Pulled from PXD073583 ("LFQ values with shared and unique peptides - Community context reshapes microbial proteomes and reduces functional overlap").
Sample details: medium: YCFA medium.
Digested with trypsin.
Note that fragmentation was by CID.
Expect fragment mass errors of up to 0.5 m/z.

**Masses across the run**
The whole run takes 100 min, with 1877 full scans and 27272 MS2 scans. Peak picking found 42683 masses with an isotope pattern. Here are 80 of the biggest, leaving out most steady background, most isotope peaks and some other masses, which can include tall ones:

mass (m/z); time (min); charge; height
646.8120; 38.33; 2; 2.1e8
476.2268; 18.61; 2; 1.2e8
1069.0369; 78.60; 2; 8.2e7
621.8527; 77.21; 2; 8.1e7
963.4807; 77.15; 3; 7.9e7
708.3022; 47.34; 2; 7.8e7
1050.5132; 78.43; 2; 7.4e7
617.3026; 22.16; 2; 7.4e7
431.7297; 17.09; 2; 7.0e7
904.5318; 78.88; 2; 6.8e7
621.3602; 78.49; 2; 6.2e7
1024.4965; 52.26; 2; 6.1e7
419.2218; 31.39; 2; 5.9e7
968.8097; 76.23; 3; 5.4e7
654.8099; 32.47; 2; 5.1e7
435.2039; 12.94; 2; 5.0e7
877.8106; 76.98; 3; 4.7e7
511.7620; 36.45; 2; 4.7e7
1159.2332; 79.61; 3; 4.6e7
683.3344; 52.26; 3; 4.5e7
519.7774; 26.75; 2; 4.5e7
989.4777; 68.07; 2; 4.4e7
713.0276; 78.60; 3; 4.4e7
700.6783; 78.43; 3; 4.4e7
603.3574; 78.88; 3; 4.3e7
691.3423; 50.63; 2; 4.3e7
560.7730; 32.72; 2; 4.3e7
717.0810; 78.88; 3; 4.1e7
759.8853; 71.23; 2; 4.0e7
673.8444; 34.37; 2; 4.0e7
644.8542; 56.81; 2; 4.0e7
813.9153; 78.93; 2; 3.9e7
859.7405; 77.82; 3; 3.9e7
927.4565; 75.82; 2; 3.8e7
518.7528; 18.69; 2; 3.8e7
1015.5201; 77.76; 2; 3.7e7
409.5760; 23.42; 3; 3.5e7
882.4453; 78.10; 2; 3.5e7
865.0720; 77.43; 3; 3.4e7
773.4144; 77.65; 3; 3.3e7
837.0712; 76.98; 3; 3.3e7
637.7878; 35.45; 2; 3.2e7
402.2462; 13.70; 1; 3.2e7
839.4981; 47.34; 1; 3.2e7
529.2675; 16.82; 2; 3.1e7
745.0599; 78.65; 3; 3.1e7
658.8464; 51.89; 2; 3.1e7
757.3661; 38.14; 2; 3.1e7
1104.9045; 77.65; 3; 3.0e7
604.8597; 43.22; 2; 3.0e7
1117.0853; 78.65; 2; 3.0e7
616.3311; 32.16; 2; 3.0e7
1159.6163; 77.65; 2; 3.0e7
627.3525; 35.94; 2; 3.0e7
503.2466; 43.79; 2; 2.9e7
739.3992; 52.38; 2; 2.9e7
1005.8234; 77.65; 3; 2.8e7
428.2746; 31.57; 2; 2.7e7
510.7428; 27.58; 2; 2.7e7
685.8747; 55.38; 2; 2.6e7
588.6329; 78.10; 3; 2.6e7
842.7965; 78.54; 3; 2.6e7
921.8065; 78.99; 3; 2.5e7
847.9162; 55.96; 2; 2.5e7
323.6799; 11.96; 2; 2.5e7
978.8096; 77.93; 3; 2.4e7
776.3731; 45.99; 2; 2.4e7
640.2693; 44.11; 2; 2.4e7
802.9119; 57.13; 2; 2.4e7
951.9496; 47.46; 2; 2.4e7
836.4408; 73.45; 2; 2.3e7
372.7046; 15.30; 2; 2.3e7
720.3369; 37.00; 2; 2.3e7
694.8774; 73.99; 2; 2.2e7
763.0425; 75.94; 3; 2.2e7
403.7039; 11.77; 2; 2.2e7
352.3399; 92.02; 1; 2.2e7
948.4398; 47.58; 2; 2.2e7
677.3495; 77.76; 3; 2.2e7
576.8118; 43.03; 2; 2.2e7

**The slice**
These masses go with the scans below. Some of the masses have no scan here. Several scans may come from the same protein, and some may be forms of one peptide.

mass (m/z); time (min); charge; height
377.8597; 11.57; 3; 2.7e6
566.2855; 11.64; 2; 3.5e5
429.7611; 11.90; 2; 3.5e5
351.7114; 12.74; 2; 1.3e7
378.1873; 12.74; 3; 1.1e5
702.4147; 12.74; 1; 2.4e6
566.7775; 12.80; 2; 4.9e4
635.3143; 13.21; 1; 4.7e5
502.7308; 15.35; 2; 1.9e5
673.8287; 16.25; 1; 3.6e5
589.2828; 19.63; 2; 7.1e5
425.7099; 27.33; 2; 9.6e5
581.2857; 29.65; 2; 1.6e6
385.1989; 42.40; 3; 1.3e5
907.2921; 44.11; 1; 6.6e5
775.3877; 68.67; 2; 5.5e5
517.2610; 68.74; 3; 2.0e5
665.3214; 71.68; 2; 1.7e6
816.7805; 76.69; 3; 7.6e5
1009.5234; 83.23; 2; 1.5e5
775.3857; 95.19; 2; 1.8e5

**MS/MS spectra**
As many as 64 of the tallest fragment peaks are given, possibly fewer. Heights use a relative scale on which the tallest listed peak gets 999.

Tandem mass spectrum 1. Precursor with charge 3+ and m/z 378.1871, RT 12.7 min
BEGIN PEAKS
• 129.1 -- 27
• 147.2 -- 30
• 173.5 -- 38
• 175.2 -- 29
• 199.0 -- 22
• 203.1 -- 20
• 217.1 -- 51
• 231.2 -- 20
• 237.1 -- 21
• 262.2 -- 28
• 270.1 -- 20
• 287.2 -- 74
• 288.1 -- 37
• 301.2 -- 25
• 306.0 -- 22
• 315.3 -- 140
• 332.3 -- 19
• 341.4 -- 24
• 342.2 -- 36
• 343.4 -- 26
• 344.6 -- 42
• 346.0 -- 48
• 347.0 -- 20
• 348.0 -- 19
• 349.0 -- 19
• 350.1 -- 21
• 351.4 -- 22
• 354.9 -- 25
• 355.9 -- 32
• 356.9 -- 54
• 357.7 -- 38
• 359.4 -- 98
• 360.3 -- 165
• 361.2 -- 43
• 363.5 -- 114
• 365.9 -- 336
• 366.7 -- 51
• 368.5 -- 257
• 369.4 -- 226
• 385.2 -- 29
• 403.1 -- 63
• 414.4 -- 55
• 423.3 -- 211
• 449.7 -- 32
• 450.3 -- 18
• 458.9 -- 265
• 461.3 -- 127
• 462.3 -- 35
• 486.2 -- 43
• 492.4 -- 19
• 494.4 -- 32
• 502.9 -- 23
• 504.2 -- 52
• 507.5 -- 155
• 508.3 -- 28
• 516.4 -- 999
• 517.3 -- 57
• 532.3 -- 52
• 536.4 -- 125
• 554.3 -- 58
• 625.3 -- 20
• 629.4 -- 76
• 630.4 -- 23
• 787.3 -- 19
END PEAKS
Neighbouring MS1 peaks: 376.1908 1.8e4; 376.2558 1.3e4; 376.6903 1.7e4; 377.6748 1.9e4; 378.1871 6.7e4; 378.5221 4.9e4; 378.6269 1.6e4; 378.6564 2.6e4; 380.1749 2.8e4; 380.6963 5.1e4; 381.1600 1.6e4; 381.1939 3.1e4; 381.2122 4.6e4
Ion assignments: 147.2 -> y1 +K; 461.3 -> y4 +DAK; 532.3 -> y5 +A; 629.4 -> y6 +P; 315.3 -> y6 2+; 365.9 -> y7 2+ +T; 423.3 -> y8 2+ +D; 458.9 -> y9 2+ +A; 516.4 -> y10 2+ +N[+0.9840]; 217.1 -> b2 +TN[+0.9840]; 403.1 -> b4 +AD; 504.2 -> b5 +T; 787.3 -> b8 +PAD; 507.5 -> y10-H2O 2+; 199.0 -> b2-H2O; 270.1 -> b3-H2O; 486.2 -> b5-H2O; 462.3 -> y4 M+1; 630.4 -> y6 M+1
Putative IDs:
1. TN[+0.9840]ADTPADAKK, secure
Source protein: Pyruvate, phosphate dikinase (SAMN02745229_00955, A0A1M5W8Z3, Butyrivibrio fibrisolvens)

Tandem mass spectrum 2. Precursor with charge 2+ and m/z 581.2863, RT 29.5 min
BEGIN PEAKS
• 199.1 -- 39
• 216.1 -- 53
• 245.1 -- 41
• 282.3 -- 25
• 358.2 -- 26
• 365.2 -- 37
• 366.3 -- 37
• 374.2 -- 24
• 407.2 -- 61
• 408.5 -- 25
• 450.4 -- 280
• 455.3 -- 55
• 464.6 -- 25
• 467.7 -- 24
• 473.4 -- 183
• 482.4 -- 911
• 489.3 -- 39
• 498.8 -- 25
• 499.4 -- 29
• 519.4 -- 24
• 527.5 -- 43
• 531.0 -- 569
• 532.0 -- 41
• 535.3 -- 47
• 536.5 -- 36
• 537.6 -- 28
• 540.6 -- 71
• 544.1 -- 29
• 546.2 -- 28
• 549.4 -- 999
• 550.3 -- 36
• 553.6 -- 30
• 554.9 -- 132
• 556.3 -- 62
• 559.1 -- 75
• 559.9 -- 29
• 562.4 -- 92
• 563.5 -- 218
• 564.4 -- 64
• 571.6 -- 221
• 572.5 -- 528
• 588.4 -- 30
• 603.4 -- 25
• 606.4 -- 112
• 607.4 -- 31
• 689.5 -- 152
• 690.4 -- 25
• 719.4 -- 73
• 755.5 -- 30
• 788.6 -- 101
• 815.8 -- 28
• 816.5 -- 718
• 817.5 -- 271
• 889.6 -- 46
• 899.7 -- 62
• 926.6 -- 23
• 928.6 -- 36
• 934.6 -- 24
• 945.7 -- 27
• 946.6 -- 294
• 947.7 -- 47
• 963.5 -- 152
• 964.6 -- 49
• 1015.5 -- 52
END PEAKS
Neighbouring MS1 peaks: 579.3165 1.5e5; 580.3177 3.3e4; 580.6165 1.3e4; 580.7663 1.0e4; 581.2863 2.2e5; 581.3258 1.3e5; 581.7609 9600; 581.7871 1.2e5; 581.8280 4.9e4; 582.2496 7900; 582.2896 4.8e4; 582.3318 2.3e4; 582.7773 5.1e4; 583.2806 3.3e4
Ion assignments: 407.2 -> y3 +MEK; 535.3 -> y4 +Q; 606.4 -> y5 +A; 719.4 -> y6 +I; 816.5 -> y7 +P; 963.5 -> y8 +M[+15.9949]; 482.4 -> y8 2+; 531.0 -> y9 2+ +P; 199.1 -> b2 +TP; 556.3 -> b5 +M[+15.9949]PI; 755.5 -> b7 +AQ; 1015.5 -> b9 +ME; 473.4 -> y8-H2O 2+; 572.5 -> prec-H2O 2+; 607.4 -> y5 M+1; 817.5 -> y7 M+1; 964.6 -> y8 M+1
Putative IDs:
1. TPM[+15.9949]PIAQMEK, secure
Source protein: Pyruvate, phosphate dikinase (SAMN02745229_00955, A0A1M5W8Z3, Butyrivibrio fibrisolvens)

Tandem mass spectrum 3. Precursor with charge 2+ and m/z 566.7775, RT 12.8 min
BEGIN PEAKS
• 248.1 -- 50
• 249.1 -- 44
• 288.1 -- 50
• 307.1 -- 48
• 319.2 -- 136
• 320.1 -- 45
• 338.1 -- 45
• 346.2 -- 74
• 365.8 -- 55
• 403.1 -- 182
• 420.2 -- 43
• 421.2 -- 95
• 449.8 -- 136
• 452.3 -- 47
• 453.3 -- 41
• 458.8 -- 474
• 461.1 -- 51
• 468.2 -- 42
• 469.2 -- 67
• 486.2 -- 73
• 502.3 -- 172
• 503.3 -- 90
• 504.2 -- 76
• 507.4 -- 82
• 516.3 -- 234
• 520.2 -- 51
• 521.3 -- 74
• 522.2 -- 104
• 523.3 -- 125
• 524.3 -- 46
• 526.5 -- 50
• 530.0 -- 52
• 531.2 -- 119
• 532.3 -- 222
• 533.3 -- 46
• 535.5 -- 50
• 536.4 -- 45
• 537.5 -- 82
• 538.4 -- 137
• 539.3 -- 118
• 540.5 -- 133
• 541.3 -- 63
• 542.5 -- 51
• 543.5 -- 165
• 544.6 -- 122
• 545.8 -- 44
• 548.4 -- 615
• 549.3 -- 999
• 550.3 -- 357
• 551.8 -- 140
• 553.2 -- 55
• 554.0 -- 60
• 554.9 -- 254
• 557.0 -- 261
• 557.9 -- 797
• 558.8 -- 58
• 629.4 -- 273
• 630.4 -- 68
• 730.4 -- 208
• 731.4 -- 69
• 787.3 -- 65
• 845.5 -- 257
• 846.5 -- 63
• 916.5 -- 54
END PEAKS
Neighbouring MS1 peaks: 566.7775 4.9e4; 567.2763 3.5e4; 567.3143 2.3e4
Same neutral mass as scan 1, at another charge and at about the same time. Shared peaks include scan 1's b4, b8, y5, y6, y9 2+ and y10 2+.
Ion assignments: 346.2 -> y3 +AKK; 532.3 -> y5 +AD; 629.4 -> y6 +P; 730.4 -> y7 +T; 845.5 -> y8 +D; 916.5 -> y9 +A; 458.8 -> y9 2+; 516.3 -> y10 2+ +N[+0.9840]; 288.1 -> b3 +TN[+0.9840]A; 403.1 -> b4 +D; 787.3 -> b8; 449.8 -> y9-H2O 2+; 507.4 -> y10-H2O 2+; 486.2 -> b5-H2O; 557.9 -> prec-H2O 2+; 533.3 -> y5 M+1; 630.4 -> y6 M+1; 731.4 -> y7 M+1; 846.5 -> y8 M+1
Putative IDs:
1. TN[+0.9840]ADTPADAKK, secure
Source protein: Pyruvate, phosphate dikinase (SAMN02745229_00955, A0A1M5W8Z3, Butyrivibrio fibrisolvens)

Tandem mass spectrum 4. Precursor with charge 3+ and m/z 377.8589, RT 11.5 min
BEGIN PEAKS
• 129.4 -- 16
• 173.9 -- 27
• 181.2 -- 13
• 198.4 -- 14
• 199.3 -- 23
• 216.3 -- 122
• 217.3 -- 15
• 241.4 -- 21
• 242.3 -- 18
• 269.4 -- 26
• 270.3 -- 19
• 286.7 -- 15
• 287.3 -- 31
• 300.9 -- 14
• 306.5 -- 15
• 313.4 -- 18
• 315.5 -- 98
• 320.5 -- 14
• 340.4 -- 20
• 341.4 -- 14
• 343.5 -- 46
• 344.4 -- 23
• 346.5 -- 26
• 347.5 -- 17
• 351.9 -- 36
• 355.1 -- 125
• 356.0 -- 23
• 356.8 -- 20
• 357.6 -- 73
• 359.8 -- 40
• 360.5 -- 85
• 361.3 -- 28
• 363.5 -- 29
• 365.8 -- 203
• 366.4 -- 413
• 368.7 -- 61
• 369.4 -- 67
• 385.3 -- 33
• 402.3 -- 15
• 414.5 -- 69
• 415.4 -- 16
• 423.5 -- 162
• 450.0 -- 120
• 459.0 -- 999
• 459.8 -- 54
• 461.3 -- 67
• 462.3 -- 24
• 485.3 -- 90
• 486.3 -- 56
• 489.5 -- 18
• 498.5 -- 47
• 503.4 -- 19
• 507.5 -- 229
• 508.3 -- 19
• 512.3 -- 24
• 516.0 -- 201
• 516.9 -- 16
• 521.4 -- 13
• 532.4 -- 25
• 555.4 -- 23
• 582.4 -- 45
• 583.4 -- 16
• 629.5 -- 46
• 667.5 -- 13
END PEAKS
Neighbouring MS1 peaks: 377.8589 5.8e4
Relative to scan 1, the neutral mass is about 0.98 Da lighter. Recurring here: scan 1's y4, y5, y6, y6 2+, y7 2+, y8 2+, y9 2+ and y10 2+.
Ion assignments: 461.3 -> y4; 532.4 -> y5 +A; 629.5 -> y6 +P; 315.5 -> y6 2+; 365.8 -> y7 2+ +T; 423.5 -> y8 2+ +D; 459.0 -> y9 2+ +A; 516.0 -> y10 2+ +N; 216.3 -> b2 +TN; 287.3 -> b3 +A; 450.0 -> y9-H2O 2+; 462.3 -> y4 M+1
Putative IDs:
1. TNADTPADAKK, secure
Source protein: Pyruvate, phosphate dikinase (SAMN02745229_00955, A0A1M5W8Z3, Butyrivibrio fibrisolvens)

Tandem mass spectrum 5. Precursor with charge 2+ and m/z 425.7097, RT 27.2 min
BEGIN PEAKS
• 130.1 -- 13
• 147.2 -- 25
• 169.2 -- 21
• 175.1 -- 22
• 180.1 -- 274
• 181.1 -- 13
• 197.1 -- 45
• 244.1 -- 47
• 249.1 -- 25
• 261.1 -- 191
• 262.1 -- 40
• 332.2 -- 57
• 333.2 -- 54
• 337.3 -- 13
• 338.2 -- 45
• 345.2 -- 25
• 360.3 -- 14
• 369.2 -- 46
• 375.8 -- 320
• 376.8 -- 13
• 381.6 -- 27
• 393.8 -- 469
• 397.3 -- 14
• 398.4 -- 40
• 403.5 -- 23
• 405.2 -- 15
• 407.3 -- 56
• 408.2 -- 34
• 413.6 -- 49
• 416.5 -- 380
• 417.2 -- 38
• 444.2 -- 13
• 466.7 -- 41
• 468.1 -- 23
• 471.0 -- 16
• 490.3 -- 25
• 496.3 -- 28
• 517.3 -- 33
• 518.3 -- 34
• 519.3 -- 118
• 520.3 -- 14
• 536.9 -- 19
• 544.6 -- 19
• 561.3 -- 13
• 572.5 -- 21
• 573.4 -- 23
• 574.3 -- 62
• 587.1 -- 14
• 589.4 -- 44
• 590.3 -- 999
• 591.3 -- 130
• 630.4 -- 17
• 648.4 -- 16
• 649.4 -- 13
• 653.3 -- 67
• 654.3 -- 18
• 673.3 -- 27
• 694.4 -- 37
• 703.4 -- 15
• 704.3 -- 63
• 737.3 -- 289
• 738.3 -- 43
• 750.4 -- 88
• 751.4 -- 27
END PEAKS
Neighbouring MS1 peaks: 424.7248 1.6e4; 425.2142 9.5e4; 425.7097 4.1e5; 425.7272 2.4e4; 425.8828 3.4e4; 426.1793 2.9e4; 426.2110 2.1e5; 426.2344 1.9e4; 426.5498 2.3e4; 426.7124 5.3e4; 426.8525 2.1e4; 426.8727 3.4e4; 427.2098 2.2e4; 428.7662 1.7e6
Ion assignments: 147.2 -> y1 +K; 333.2 -> y3 +AD; 519.3 -> y4 +W; 590.3 -> y5 +A; 737.3 -> y6 +M[+15.9949]; 369.2 -> y6 2+; 261.1 -> b2 +IM[+15.9949]; 332.2 -> b3 +A; 518.3 -> b4 +W; 589.4 -> b5 +A; 704.3 -> b6 +D; 490.3 -> a4; 416.5 -> prec-H2O 2+; 520.3 -> y4 M+1; 591.3 -> y5 M+1; 738.3 -> y6 M+1
Putative IDs:
1. IM[+15.9949]AWADK, secure
Source protein: Pyruvate, phosphate dikinase (SAMN02745229_00955, A0A1M5W8Z3, Butyrivibrio fibrisolvens)

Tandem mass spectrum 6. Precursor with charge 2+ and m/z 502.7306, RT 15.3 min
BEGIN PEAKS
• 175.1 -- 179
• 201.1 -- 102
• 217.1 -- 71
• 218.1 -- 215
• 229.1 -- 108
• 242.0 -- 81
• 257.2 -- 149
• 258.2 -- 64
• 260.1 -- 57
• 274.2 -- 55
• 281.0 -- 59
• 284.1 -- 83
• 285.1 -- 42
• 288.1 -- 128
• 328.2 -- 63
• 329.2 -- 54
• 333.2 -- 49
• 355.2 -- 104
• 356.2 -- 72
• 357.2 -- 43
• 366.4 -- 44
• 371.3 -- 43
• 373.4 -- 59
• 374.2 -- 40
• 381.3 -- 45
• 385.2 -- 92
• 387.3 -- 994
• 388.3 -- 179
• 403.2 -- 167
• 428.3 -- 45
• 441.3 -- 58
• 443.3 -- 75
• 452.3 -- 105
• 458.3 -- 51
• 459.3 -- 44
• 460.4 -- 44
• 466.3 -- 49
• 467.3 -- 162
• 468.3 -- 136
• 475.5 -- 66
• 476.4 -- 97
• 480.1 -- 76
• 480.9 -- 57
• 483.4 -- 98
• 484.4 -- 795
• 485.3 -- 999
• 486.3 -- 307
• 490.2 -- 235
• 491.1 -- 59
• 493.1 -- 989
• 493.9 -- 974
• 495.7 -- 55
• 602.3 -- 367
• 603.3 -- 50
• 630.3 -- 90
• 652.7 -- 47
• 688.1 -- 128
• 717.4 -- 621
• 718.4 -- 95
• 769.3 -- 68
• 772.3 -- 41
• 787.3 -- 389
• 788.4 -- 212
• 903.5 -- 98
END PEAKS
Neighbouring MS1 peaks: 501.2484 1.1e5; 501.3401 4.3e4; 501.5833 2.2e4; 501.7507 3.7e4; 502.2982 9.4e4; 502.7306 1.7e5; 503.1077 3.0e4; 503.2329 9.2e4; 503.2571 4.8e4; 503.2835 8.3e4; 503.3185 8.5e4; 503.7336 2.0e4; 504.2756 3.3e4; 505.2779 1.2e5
Relative to scan 1, this peptide measures about 128.09 Da lighter. Shared peaks include that scan's b2, b4 and b8. Moved by the same mass, divided by the ion's charge: that scan's y4 to 333.2 (y3 here), y10 2+ to 452.3 (y9 2+ here).
Ion assignments: 218.1 -> y2 +AK; 333.2 -> y3 +D; 602.3 -> y6 +TPA; 717.4 -> y7 +D; 788.4 -> y8 +A; 903.5 -> y9 +N[+0.9840]; 452.3 -> y9 2+; 217.1 -> b2 +TN[+0.9840]; 288.1 -> b3 +A; 403.2 -> b4 +D; 787.3 -> b8; 201.1 -> y2-NH3; 385.2 -> b4-H2O; 769.3 -> b8-H2O; 260.1 -> a3; 603.3 -> y6 M+1; 718.4 -> y7 M+1
Putative IDs:
1. TN[+0.9840]ADTPADAK, secure
Source protein: Pyruvate, phosphate dikinase (SAMN02745229_00955, A0A1M5W8Z3, Butyrivibrio fibrisolvens)

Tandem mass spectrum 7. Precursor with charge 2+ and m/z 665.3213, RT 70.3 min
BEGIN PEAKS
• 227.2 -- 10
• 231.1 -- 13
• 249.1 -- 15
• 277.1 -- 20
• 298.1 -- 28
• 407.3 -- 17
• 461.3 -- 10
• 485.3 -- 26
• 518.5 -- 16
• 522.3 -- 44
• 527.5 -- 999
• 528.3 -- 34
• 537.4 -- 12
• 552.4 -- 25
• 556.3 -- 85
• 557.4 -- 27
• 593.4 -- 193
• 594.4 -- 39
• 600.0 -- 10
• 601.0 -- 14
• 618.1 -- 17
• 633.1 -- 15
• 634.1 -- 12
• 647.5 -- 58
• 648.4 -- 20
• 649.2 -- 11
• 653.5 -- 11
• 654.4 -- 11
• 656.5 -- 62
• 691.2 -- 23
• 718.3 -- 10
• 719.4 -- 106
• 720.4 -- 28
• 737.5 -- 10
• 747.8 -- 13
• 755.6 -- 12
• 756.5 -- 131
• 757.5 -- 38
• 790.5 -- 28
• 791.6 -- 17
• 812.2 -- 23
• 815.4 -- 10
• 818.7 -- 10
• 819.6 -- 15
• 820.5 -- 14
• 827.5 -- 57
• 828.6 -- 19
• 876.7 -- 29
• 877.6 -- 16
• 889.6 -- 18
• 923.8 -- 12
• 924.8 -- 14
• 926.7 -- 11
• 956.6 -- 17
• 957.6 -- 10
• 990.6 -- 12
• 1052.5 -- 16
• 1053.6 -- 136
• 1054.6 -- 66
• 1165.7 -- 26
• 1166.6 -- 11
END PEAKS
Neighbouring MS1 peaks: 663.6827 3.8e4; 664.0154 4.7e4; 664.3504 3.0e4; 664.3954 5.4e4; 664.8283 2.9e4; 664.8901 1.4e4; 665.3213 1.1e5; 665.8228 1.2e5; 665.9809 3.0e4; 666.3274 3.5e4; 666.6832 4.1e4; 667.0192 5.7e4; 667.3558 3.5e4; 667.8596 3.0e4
Ion assignments: 522.3 -> y4; 593.4 -> y5 +A; 756.5 -> y6 +Y; 827.5 -> y7 +A; 1053.6 -> y9 +PE; 527.5 -> y9 2+; 277.1 -> b2 +EF; 485.3 -> b4-H2O; 556.3 -> b5-H2O; 719.4 -> b6-H2O; 790.5 -> b7-H2O; 1165.7 -> b10-H2O; 656.5 -> prec-H2O 2+; 557.4 -> b5-H2O M+1; 594.4 -> y5 M+1; 720.4 -> b6-H2O M+1; 757.5 -> y6 M+1; 791.6 -> b7-H2O M+1; 828.6 -> y7 M+1; 1054.6 -> y9 M+1; 1166.6 -> b10-H2O M+1
Putative IDs:
1. EFPEAYADFLK, secure
Source protein: Pyruvate, phosphate dikinase (SAMN02745229_00955, A0A1M5W8Z3, Butyrivibrio fibrisolvens)

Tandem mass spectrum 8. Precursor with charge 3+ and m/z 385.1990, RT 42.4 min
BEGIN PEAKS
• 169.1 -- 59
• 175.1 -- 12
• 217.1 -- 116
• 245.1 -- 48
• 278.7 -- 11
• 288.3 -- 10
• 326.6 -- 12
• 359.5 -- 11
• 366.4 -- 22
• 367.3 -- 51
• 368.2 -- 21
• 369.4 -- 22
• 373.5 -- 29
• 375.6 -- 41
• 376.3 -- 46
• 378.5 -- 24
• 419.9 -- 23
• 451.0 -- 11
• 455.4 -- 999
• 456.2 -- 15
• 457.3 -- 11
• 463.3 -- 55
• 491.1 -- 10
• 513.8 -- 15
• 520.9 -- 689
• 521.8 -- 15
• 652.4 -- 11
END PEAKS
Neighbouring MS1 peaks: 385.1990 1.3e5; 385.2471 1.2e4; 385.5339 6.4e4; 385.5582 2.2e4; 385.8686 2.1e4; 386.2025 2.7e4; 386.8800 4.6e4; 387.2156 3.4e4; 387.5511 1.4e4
Ion assignments: 419.9 -> y6 2+; 455.4 -> y7 2+ +A; 520.9 -> y8 2+ +M; 245.1 -> b2 +IM; 217.1 -> a2
Putative IDs:
1. IMAWADKYR, probable
Source protein: Pyruvate, phosphate dikinase (SAMN02745229_00955, A0A1M5W8Z3, Butyrivibrio fibrisolvens)

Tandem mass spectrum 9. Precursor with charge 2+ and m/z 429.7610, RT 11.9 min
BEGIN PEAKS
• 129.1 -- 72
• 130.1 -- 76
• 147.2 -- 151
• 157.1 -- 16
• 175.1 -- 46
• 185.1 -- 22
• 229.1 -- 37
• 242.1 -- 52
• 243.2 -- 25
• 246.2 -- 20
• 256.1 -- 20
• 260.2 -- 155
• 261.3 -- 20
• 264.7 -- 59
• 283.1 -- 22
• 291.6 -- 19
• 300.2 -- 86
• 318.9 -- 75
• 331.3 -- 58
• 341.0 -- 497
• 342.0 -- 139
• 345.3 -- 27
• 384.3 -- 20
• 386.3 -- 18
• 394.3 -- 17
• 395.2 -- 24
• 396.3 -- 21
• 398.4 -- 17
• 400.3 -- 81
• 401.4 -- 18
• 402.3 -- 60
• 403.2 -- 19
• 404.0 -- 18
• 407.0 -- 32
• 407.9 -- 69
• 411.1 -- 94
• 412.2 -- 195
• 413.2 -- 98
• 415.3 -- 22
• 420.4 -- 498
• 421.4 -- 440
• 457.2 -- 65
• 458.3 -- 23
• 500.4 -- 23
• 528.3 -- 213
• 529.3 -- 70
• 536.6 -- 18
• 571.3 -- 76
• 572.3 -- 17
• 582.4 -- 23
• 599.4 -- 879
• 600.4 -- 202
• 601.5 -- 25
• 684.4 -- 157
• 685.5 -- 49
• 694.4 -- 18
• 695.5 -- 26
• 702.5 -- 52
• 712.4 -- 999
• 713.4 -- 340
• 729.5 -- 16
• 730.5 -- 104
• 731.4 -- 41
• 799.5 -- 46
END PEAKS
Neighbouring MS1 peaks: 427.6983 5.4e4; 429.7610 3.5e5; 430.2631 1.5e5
Ion assignments: 147.2 -> y1 +K; 260.2 -> y2 +L; 331.3 -> y3 +A; 402.3 -> y4 +A; 702.5 -> y7 +TAQ; 457.2 -> b4; 528.3 -> b5 +A; 599.4 -> b6 +A; 300.2 -> b6 2+; 712.4 -> b7 +L; 130.1 -> y1-NH3; 242.1 -> y2-H2O; 695.5 -> b7-NH3; 571.3 -> a6; 684.4 -> y7-H2O or a7; 420.4 -> prec-H2O 2+; 403.2 -> y4 M+1; 458.3 -> b4 M+1; 529.3 -> b5 M+1; 600.4 -> b6 M+1; 713.4 -> b7 M+1
Putative IDs:
1. RTAQAALK, secure
Source protein: Pyruvate, phosphate dikinase (SAMN02745229_00955, A0A1M5W8Z3, Butyrivibrio fibrisolvens)

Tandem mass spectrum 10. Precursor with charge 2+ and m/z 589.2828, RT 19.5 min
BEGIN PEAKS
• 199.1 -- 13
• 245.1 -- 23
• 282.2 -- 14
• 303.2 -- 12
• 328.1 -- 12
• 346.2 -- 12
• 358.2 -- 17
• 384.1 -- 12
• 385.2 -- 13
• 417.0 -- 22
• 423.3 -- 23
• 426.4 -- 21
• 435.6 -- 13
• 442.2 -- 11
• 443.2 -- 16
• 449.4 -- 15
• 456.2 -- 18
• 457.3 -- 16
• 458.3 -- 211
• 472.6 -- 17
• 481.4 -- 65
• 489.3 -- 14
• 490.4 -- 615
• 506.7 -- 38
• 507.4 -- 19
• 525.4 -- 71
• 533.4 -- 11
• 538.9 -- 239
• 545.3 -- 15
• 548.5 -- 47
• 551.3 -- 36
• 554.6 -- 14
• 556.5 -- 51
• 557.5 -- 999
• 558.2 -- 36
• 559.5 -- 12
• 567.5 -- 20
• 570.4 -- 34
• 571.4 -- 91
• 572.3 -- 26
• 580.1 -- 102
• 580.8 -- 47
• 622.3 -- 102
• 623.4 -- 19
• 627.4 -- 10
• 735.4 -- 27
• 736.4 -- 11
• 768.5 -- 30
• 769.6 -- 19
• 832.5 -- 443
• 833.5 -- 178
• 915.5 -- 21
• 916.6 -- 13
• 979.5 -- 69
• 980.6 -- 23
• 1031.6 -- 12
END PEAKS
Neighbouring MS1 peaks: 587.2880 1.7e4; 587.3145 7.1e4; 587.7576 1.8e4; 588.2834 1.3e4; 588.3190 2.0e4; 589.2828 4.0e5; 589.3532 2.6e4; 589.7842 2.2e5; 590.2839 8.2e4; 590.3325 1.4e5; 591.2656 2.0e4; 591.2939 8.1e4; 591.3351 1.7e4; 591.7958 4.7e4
Compared with scan 2, the neutral mass is about 15.99 Da heavier. Shared peaks include scan 2's b5. Shifted by that mass: that scan's y3 to 423.3, y4 to 551.3, y5 to 622.3, y6 to 735.4, y7 to 832.5.
Ion assignments: 423.3 -> y3 +M[+15.9949]EK; 551.3 -> y4 +Q; 622.3 -> y5 +A; 735.4 -> y6 +I; 832.5 -> y7 +P; 417.0 -> y7 2+; 979.5 -> y8 +M[+15.9949]; 490.4 -> y8 2+; 538.9 -> y9 2+ +P; 556.5 -> b5; 481.4 -> y8-H2O 2+; 580.1 -> prec-H2O 2+; 623.4 -> y5 M+1; 736.4 -> y6 M+1; 833.5 -> y7 M+1; 980.6 -> y8 M+1
Putative IDs:
1. TPM[+15.9949]PIAQM[+15.9949]EK, secure
Source protein: Pyruvate, phosphate dikinase (SAMN02745229_00955, A0A1M5W8Z3, Butyrivibrio fibrisolvens)

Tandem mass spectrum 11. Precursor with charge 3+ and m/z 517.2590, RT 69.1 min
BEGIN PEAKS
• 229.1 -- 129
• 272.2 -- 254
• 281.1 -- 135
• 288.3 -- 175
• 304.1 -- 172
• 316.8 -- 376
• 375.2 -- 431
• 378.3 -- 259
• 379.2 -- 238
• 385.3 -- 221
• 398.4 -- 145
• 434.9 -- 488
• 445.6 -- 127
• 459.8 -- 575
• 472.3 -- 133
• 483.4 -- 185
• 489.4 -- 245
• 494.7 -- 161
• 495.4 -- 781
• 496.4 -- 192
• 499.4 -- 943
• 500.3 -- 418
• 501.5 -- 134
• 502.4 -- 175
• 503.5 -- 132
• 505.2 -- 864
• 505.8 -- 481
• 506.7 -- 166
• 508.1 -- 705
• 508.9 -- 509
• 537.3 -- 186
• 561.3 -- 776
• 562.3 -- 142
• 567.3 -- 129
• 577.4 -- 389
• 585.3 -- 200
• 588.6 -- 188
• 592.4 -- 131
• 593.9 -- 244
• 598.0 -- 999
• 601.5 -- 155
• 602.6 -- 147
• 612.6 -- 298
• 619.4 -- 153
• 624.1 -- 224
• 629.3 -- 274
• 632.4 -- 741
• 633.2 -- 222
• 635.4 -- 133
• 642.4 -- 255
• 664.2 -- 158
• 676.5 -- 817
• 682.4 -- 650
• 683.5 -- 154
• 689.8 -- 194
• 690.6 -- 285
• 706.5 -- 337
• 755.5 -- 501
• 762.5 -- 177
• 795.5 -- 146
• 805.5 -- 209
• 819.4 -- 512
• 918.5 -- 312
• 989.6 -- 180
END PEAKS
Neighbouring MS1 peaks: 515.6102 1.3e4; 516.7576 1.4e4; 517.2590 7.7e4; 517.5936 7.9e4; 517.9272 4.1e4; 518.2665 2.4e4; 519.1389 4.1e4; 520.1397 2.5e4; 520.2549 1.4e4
Ion assignments: 304.1 -> y2 +ER; 375.2 -> y3 +A; 561.3 -> y4 +W; 632.4 -> y5 +A; 316.8 -> y5 2+; 676.5 -> y12 2+; 819.4 -> b8; 918.5 -> b9 +V; 989.6 -> b10 +A; 495.4 -> b10 2+; 588.6 -> b11 2+ +W; 624.1 -> b12 2+ +A; 562.3 -> y4 M+1; 633.2 -> y5 M+1
Putative IDs:
1. VVFTADDAVAWAER, secure
Source protein: Pyruvate, phosphate dikinase (SAMN02745229_00955, A0A1M5W8Z3, Butyrivibrio fibrisolvens)

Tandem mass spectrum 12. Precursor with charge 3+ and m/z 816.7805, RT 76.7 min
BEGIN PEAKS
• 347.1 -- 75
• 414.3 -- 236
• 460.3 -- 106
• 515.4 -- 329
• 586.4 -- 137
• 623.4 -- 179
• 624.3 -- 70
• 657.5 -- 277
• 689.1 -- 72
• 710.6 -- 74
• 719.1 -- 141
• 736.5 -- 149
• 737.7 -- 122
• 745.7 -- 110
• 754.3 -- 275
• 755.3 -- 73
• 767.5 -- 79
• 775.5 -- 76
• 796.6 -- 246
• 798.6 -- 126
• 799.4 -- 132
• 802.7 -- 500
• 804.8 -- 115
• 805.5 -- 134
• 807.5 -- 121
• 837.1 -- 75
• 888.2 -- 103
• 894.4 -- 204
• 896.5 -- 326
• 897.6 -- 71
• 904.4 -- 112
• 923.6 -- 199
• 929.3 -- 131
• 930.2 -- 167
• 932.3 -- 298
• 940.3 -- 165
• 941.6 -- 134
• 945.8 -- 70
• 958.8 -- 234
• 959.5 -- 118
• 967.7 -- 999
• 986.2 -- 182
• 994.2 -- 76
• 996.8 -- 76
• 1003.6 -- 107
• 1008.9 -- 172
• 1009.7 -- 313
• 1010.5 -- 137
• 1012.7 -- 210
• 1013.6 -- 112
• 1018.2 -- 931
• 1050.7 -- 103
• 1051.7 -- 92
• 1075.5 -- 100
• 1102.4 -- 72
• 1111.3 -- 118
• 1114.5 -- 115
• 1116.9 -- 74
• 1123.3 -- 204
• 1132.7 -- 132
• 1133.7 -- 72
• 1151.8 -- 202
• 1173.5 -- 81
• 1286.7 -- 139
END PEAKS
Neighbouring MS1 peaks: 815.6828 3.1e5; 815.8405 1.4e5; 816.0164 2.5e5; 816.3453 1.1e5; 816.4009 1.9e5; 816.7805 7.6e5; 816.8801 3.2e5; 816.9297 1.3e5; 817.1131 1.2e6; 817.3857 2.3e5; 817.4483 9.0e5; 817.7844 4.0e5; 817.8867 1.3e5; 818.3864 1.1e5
Ion assignments: 414.3 -> y4; 515.4 -> y5 +T; 586.4 -> y6 +A; 657.5 -> y7 +A; 941.6 -> y9 +LK[+43.0058]; 1012.7 -> y10 +A; 1111.3 -> y21 2+; 807.5 -> b7; 904.4 -> b8 +P; 719.1 -> b13 2+; 754.3 -> b14 2+ +A; 896.5 -> b16 2+ +LK[+43.0058]; 932.3 -> b17 2+ +A; 967.7 -> b18 2+ +A; 1018.2 -> b19 2+ +T; 1123.3 -> b21 2+ +PL; 1151.8 -> b22 2+ +G; 994.2 -> y19-H2O 2+; 1102.4 -> y21-H2O 2+; 745.7 -> b14-H2O 2+; 1013.6 -> y10 M+1
Putative IDs:
1. NLDTLLHPQFDAAALK[+43.0058]AATPLGK, favoured
2. NLDTLLHPQFDAAALK[+43.0058]AATPIGK, outside chance
Source protein: Pyruvate, phosphate dikinase (SAMN02745229_00955, A0A1M5W8Z3, Butyrivibrio fibrisolvens)

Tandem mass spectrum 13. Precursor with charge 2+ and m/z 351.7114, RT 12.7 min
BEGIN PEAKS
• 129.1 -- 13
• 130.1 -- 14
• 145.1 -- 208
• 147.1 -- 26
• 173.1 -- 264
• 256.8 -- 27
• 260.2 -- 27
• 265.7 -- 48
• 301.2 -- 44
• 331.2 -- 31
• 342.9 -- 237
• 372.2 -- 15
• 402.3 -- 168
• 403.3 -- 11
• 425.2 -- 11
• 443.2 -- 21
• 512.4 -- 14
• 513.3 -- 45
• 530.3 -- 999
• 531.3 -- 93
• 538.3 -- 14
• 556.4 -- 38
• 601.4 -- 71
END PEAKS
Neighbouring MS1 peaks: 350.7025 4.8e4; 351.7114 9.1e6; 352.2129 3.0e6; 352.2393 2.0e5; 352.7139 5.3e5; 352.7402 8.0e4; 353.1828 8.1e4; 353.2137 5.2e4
Relative to scan 9, this peptide measures about 156.10 Da lighter. Recurring here: scan 9's y1, y2, y3 and y4. Shifted by that mass: that scan's b5 to 372.2 (b4 here), b6 to 443.2 (b5 here), b7 to 556.4 (b6 here).
Ion assignments: 147.1 -> y1 +K; 260.2 -> y2 +L; 331.2 -> y3 +A; 402.3 -> y4 +A; 530.3 -> y5 +Q; 265.7 -> y5 2+; 601.4 -> y6 +A; 173.1 -> b2 +TA; 372.2 -> b4 +QA; 443.2 -> b5 +A; 556.4 -> b6 +L; 129.1 -> y1-H2O; 513.3 -> y5-NH3; 425.2 -> b5-H2O; 538.3 -> b6-H2O; 145.1 -> a2; 342.9 -> prec-H2O 2+; 403.3 -> y4 M+1; 531.3 -> y5 M+1
Putative IDs:
1. TAQAALK, secure
Source protein: Pyruvate, phosphate dikinase (SAMN02745229_00955, A0A1M5W8Z3, Butyrivibrio fibrisolvens)

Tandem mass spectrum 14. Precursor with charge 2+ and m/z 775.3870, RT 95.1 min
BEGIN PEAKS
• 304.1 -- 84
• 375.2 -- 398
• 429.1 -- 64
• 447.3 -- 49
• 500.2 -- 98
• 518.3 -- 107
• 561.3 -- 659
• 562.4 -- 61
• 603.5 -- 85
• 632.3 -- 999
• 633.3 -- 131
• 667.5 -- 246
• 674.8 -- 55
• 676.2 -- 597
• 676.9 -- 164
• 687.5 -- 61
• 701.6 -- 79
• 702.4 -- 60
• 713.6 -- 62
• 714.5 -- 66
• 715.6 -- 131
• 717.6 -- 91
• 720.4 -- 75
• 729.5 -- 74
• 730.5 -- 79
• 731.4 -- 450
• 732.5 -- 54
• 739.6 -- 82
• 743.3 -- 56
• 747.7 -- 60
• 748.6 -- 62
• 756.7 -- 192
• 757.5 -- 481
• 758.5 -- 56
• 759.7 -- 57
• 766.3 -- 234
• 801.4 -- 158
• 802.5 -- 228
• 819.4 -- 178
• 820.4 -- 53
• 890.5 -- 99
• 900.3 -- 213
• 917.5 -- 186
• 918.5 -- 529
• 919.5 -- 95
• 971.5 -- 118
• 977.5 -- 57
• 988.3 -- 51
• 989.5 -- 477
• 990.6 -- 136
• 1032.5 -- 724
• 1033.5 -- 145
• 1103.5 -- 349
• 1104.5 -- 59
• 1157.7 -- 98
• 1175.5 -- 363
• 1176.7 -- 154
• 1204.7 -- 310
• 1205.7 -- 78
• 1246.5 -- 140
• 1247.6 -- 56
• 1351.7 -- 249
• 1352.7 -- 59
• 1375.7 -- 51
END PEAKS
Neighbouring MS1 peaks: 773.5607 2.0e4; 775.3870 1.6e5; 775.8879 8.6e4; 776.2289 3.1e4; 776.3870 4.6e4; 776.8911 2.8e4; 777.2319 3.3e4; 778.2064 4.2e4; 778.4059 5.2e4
Same neutral mass as scan 11, in a different charge state, but 26 min later. Shared peaks include scan 11's b8, b9, b10, y2, y3, y4, y5 and y12 2+.
Ion assignments: 304.1 -> y2 +ER; 375.2 -> y3 +A; 561.3 -> y4 +W; 632.3 -> y5 +A; 731.4 -> y6 +V; 802.5 -> y7 +A; 917.5 -> y8 +D; 1032.5 -> y9 +D; 1103.5 -> y10 +A; 1204.7 -> y11 +T; 1351.7 -> y12 +F; 676.2 -> y12 2+; 447.3 -> b4; 518.3 -> b5 +A; 633.3 -> b6 +D; 819.4 -> b8 +DA; 918.5 -> b9 +V; 989.5 -> b10 +A; 1175.5 -> b11 +W; 1246.5 -> b12 +A; 1375.7 -> b13 +E; 714.5 -> y6-NH3; 667.5 -> y12-H2O 2+; 429.1 -> b4-H2O; 500.2 -> b5-H2O; 801.4 -> b8-H2O; 971.5 -> b10-H2O; 720.4 -> a7; 890.5 -> a9; 900.3 -> y8-NH3 or b9-H2O; 766.3 -> prec-H2O 2+; 562.4 -> y4 M+1; 732.5 -> y6 M+1; 820.4 -> b8 M+1; 919.5 -> b9 M+1; 990.6 -> b10 M+1; 1033.5 -> y9 M+1; 1104.5 -> y10 M+1; 1176.7 -> b11 M+1; 1205.7 -> y11 M+1; 1247.6 -> b12 M+1; 1352.7 -> y12 M+1
Putative IDs:
1. VVFTADDAVAWAER, secure
Source protein: Pyruvate, phosphate dikinase (SAMN02745229_00955, A0A1M5W8Z3, Butyrivibrio fibrisolvens)

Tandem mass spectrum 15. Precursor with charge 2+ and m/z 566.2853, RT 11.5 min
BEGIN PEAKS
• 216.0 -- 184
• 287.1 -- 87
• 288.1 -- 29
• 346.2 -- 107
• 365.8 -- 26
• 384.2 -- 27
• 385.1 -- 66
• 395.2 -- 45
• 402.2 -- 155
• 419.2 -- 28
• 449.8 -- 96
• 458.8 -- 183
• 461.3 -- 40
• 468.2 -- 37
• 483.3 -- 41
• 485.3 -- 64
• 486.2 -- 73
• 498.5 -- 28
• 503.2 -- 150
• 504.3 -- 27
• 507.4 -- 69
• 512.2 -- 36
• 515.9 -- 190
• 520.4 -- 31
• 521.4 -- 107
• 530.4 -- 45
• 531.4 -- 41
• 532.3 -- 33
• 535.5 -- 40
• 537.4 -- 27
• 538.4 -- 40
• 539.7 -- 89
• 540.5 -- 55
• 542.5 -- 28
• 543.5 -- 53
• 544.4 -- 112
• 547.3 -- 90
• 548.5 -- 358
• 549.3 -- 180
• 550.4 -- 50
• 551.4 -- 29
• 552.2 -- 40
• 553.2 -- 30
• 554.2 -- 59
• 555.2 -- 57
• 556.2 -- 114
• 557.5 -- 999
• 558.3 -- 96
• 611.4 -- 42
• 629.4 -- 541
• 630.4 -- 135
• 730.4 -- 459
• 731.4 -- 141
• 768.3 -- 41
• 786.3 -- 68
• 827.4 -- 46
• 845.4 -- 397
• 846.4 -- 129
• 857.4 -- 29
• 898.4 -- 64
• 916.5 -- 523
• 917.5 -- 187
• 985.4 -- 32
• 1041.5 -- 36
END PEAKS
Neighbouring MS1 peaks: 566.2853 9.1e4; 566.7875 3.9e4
The same neutral mass as scan 4, at another charge and at about the same time. Recurring here: that scan's b2, b3, y4, y6, y7 2+, y9 2+ and y10 2+.
Ion assignments: 346.2 -> y3 +AKK; 461.3 -> y4 +D; 629.4 -> y6 +PA; 730.4 -> y7 +T; 365.8 -> y7 2+; 845.4 -> y8 +D; 916.5 -> y9 +A; 458.8 -> y9 2+; 515.9 -> y10 2+ +N; 216.0 -> b2 +TN; 287.1 -> b3 +A; 402.2 -> b4 +D; 503.2 -> b5 +T; 786.3 -> b8 +PAD; 857.4 -> b9 +A; 985.4 -> b10 +K; 611.4 -> y6-H2O; 827.4 -> y8-H2O; 898.4 -> y9-H2O; 449.8 -> y9-H2O 2+; 384.2 -> b4-H2O; 385.1 -> b4-NH3; 485.3 -> b5-H2O; 486.2 -> b5-NH3; 768.3 -> b8-H2O; 557.5 -> prec-H2O 2+; 504.3 -> b5 M+1; 630.4 -> y6 M+1; 731.4 -> y7 M+1; 846.4 -> y8 M+1; 917.5 -> y9 M+1
Putative IDs:
1. TNADTPADAKK, secure
Source protein: Pyruvate, phosphate dikinase (SAMN02745229_00955, A0A1M5W8Z3, Butyrivibrio fibrisolvens)

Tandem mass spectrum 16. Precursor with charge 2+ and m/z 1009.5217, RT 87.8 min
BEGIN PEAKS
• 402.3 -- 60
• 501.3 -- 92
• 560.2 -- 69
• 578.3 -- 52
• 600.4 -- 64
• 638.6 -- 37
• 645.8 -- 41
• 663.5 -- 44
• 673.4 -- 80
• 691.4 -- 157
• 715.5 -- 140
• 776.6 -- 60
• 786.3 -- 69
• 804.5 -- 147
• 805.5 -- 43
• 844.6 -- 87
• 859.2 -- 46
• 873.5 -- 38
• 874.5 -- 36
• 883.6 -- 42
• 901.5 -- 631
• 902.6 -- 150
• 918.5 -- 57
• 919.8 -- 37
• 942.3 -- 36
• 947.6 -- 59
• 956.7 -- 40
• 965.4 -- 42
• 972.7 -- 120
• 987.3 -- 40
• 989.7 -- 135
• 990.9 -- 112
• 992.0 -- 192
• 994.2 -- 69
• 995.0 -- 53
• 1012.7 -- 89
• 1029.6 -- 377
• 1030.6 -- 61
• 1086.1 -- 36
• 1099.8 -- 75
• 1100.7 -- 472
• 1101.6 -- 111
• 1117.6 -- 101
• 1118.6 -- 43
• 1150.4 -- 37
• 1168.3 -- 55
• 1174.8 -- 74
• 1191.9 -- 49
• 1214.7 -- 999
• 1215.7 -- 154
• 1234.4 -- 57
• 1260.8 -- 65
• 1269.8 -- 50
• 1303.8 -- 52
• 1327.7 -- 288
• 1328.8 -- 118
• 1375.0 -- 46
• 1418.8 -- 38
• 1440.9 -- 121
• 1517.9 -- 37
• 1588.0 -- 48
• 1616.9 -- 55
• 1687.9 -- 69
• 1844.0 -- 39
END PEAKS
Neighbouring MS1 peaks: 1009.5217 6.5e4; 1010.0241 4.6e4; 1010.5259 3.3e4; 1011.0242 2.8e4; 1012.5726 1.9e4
Ion assignments: 402.3 -> y4; 501.3 -> y5 +V; 600.4 -> y6 +V; 715.5 -> y7 +D; 844.6 -> y8 +E; 901.5 -> y9 +G; 1029.6 -> y10 +Q; 1100.7 -> y11 +A; 1214.7 -> y12 +N; 1327.7 -> y13 +I; 1440.9 -> y14 +L; 1588.0 -> y15 +F; 859.2 -> y16 2+ +E; 578.3 -> b5; 691.4 -> b6 +L; 804.5 -> b7 +I; 918.5 -> b8 +N; 989.7 -> b9 +A; 1117.6 -> b10 +Q; 1303.8 -> b12 +GE; 1418.8 -> b13 +D; 1517.9 -> b14 +V; 1616.9 -> b15 +V; 1687.9 -> b16 +A; 1844.0 -> b18 +GV; 883.6 -> y9-H2O; 560.2 -> b5-H2O; 673.4 -> b6-H2O; 972.7 -> b9-NH3; 663.5 -> a6; 776.6 -> a7; 805.5 -> b7 M+1; 902.6 -> y9 M+1; 1030.6 -> y10 M+1; 1101.6 -> y11 M+1; 1118.6 -> b10 M+1; 1215.7 -> y12 M+1; 1328.8 -> y13 M+1
Putative IDs:
1. LMGEFLINAQGEDVVAGVR, secure
Source protein: Pyruvate, phosphate dikinase (SAMN02745229_00955, A0A1M5W8Z3, Butyrivibrio fibrisolvens)

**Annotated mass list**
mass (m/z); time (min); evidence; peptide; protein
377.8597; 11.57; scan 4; TNADTPADAKK; Pyruvate, phosphate dikinase (A0A1M5W8Z3)
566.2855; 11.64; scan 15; TNADTPADAKK; Pyruvate, phosphate dikinase (A0A1M5W8Z3)
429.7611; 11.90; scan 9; RTAQAALK; Pyruvate, phosphate dikinase (A0A1M5W8Z3)
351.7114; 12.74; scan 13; TAQAALK; Pyruvate, phosphate dikinase (A0A1M5W8Z3)
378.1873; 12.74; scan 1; TN[+0.9840]ADTPADAKK; Pyruvate, phosphate dikinase (A0A1M5W8Z3)
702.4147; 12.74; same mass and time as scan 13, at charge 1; TAQAALK; Pyruvate, phosphate dikinase (A0A1M5W8Z3)
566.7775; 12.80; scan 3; TN[+0.9840]ADTPADAKK; Pyruvate, phosphate dikinase (A0A1M5W8Z3)
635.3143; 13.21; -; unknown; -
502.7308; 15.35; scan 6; TN[+0.9840]ADTPADAK; Pyruvate, phosphate dikinase (A0A1M5W8Z3)
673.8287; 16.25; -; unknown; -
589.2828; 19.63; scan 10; TPM[+15.9949]PIAQM[+15.9949]EK; Pyruvate, phosphate dikinase (A0A1M5W8Z3)
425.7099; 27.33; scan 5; IM[+15.9949]AWADK; Pyruvate, phosphate dikinase (A0A1M5W8Z3)
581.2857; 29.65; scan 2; TPM[+15.9949]PIAQMEK; Pyruvate, phosphate dikinase (A0A1M5W8Z3)
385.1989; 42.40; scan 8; IMAWADKYR; Pyruvate, phosphate dikinase (A0A1M5W8Z3)
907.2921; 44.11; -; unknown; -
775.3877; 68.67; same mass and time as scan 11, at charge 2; VVFTADDAVAWAER; Pyruvate, phosphate dikinase (A0A1M5W8Z3)
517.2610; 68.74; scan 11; VVFTADDAVAWAER; Pyruvate, phosphate dikinase (A0A1M5W8Z3)
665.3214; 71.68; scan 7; EFPEAYADFLK; Pyruvate, phosphate dikinase (A0A1M5W8Z3)
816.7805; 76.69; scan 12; NLDTLLHPQFDAAALK[+43.0058]AATPLGK (I or L uncertain); Pyruvate, phosphate dikinase (A0A1M5W8Z3)
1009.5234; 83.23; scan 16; LMGEFLINAQGEDVVAGVR; Pyruvate, phosphate dikinase (A0A1M5W8Z3)
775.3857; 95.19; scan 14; VVFTADDAVAWAER; Pyruvate, phosphate dikinase (A0A1M5W8Z3)

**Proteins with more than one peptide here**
- Scans 1, 2, 3, 4, 5, 6, 7, 8, 9, 10, 11, 12, 13, 14, 15 and 16: 11 peptides of Pyruvate, phosphate dikinase (SAMN02745229_00955, A0A1M5W8Z3, Butyrivibrio fibrisolvens). These scans cover residues 271-310, 344-351, 375-397, 410-423, 527-535 and 541-551 of its 879 residues.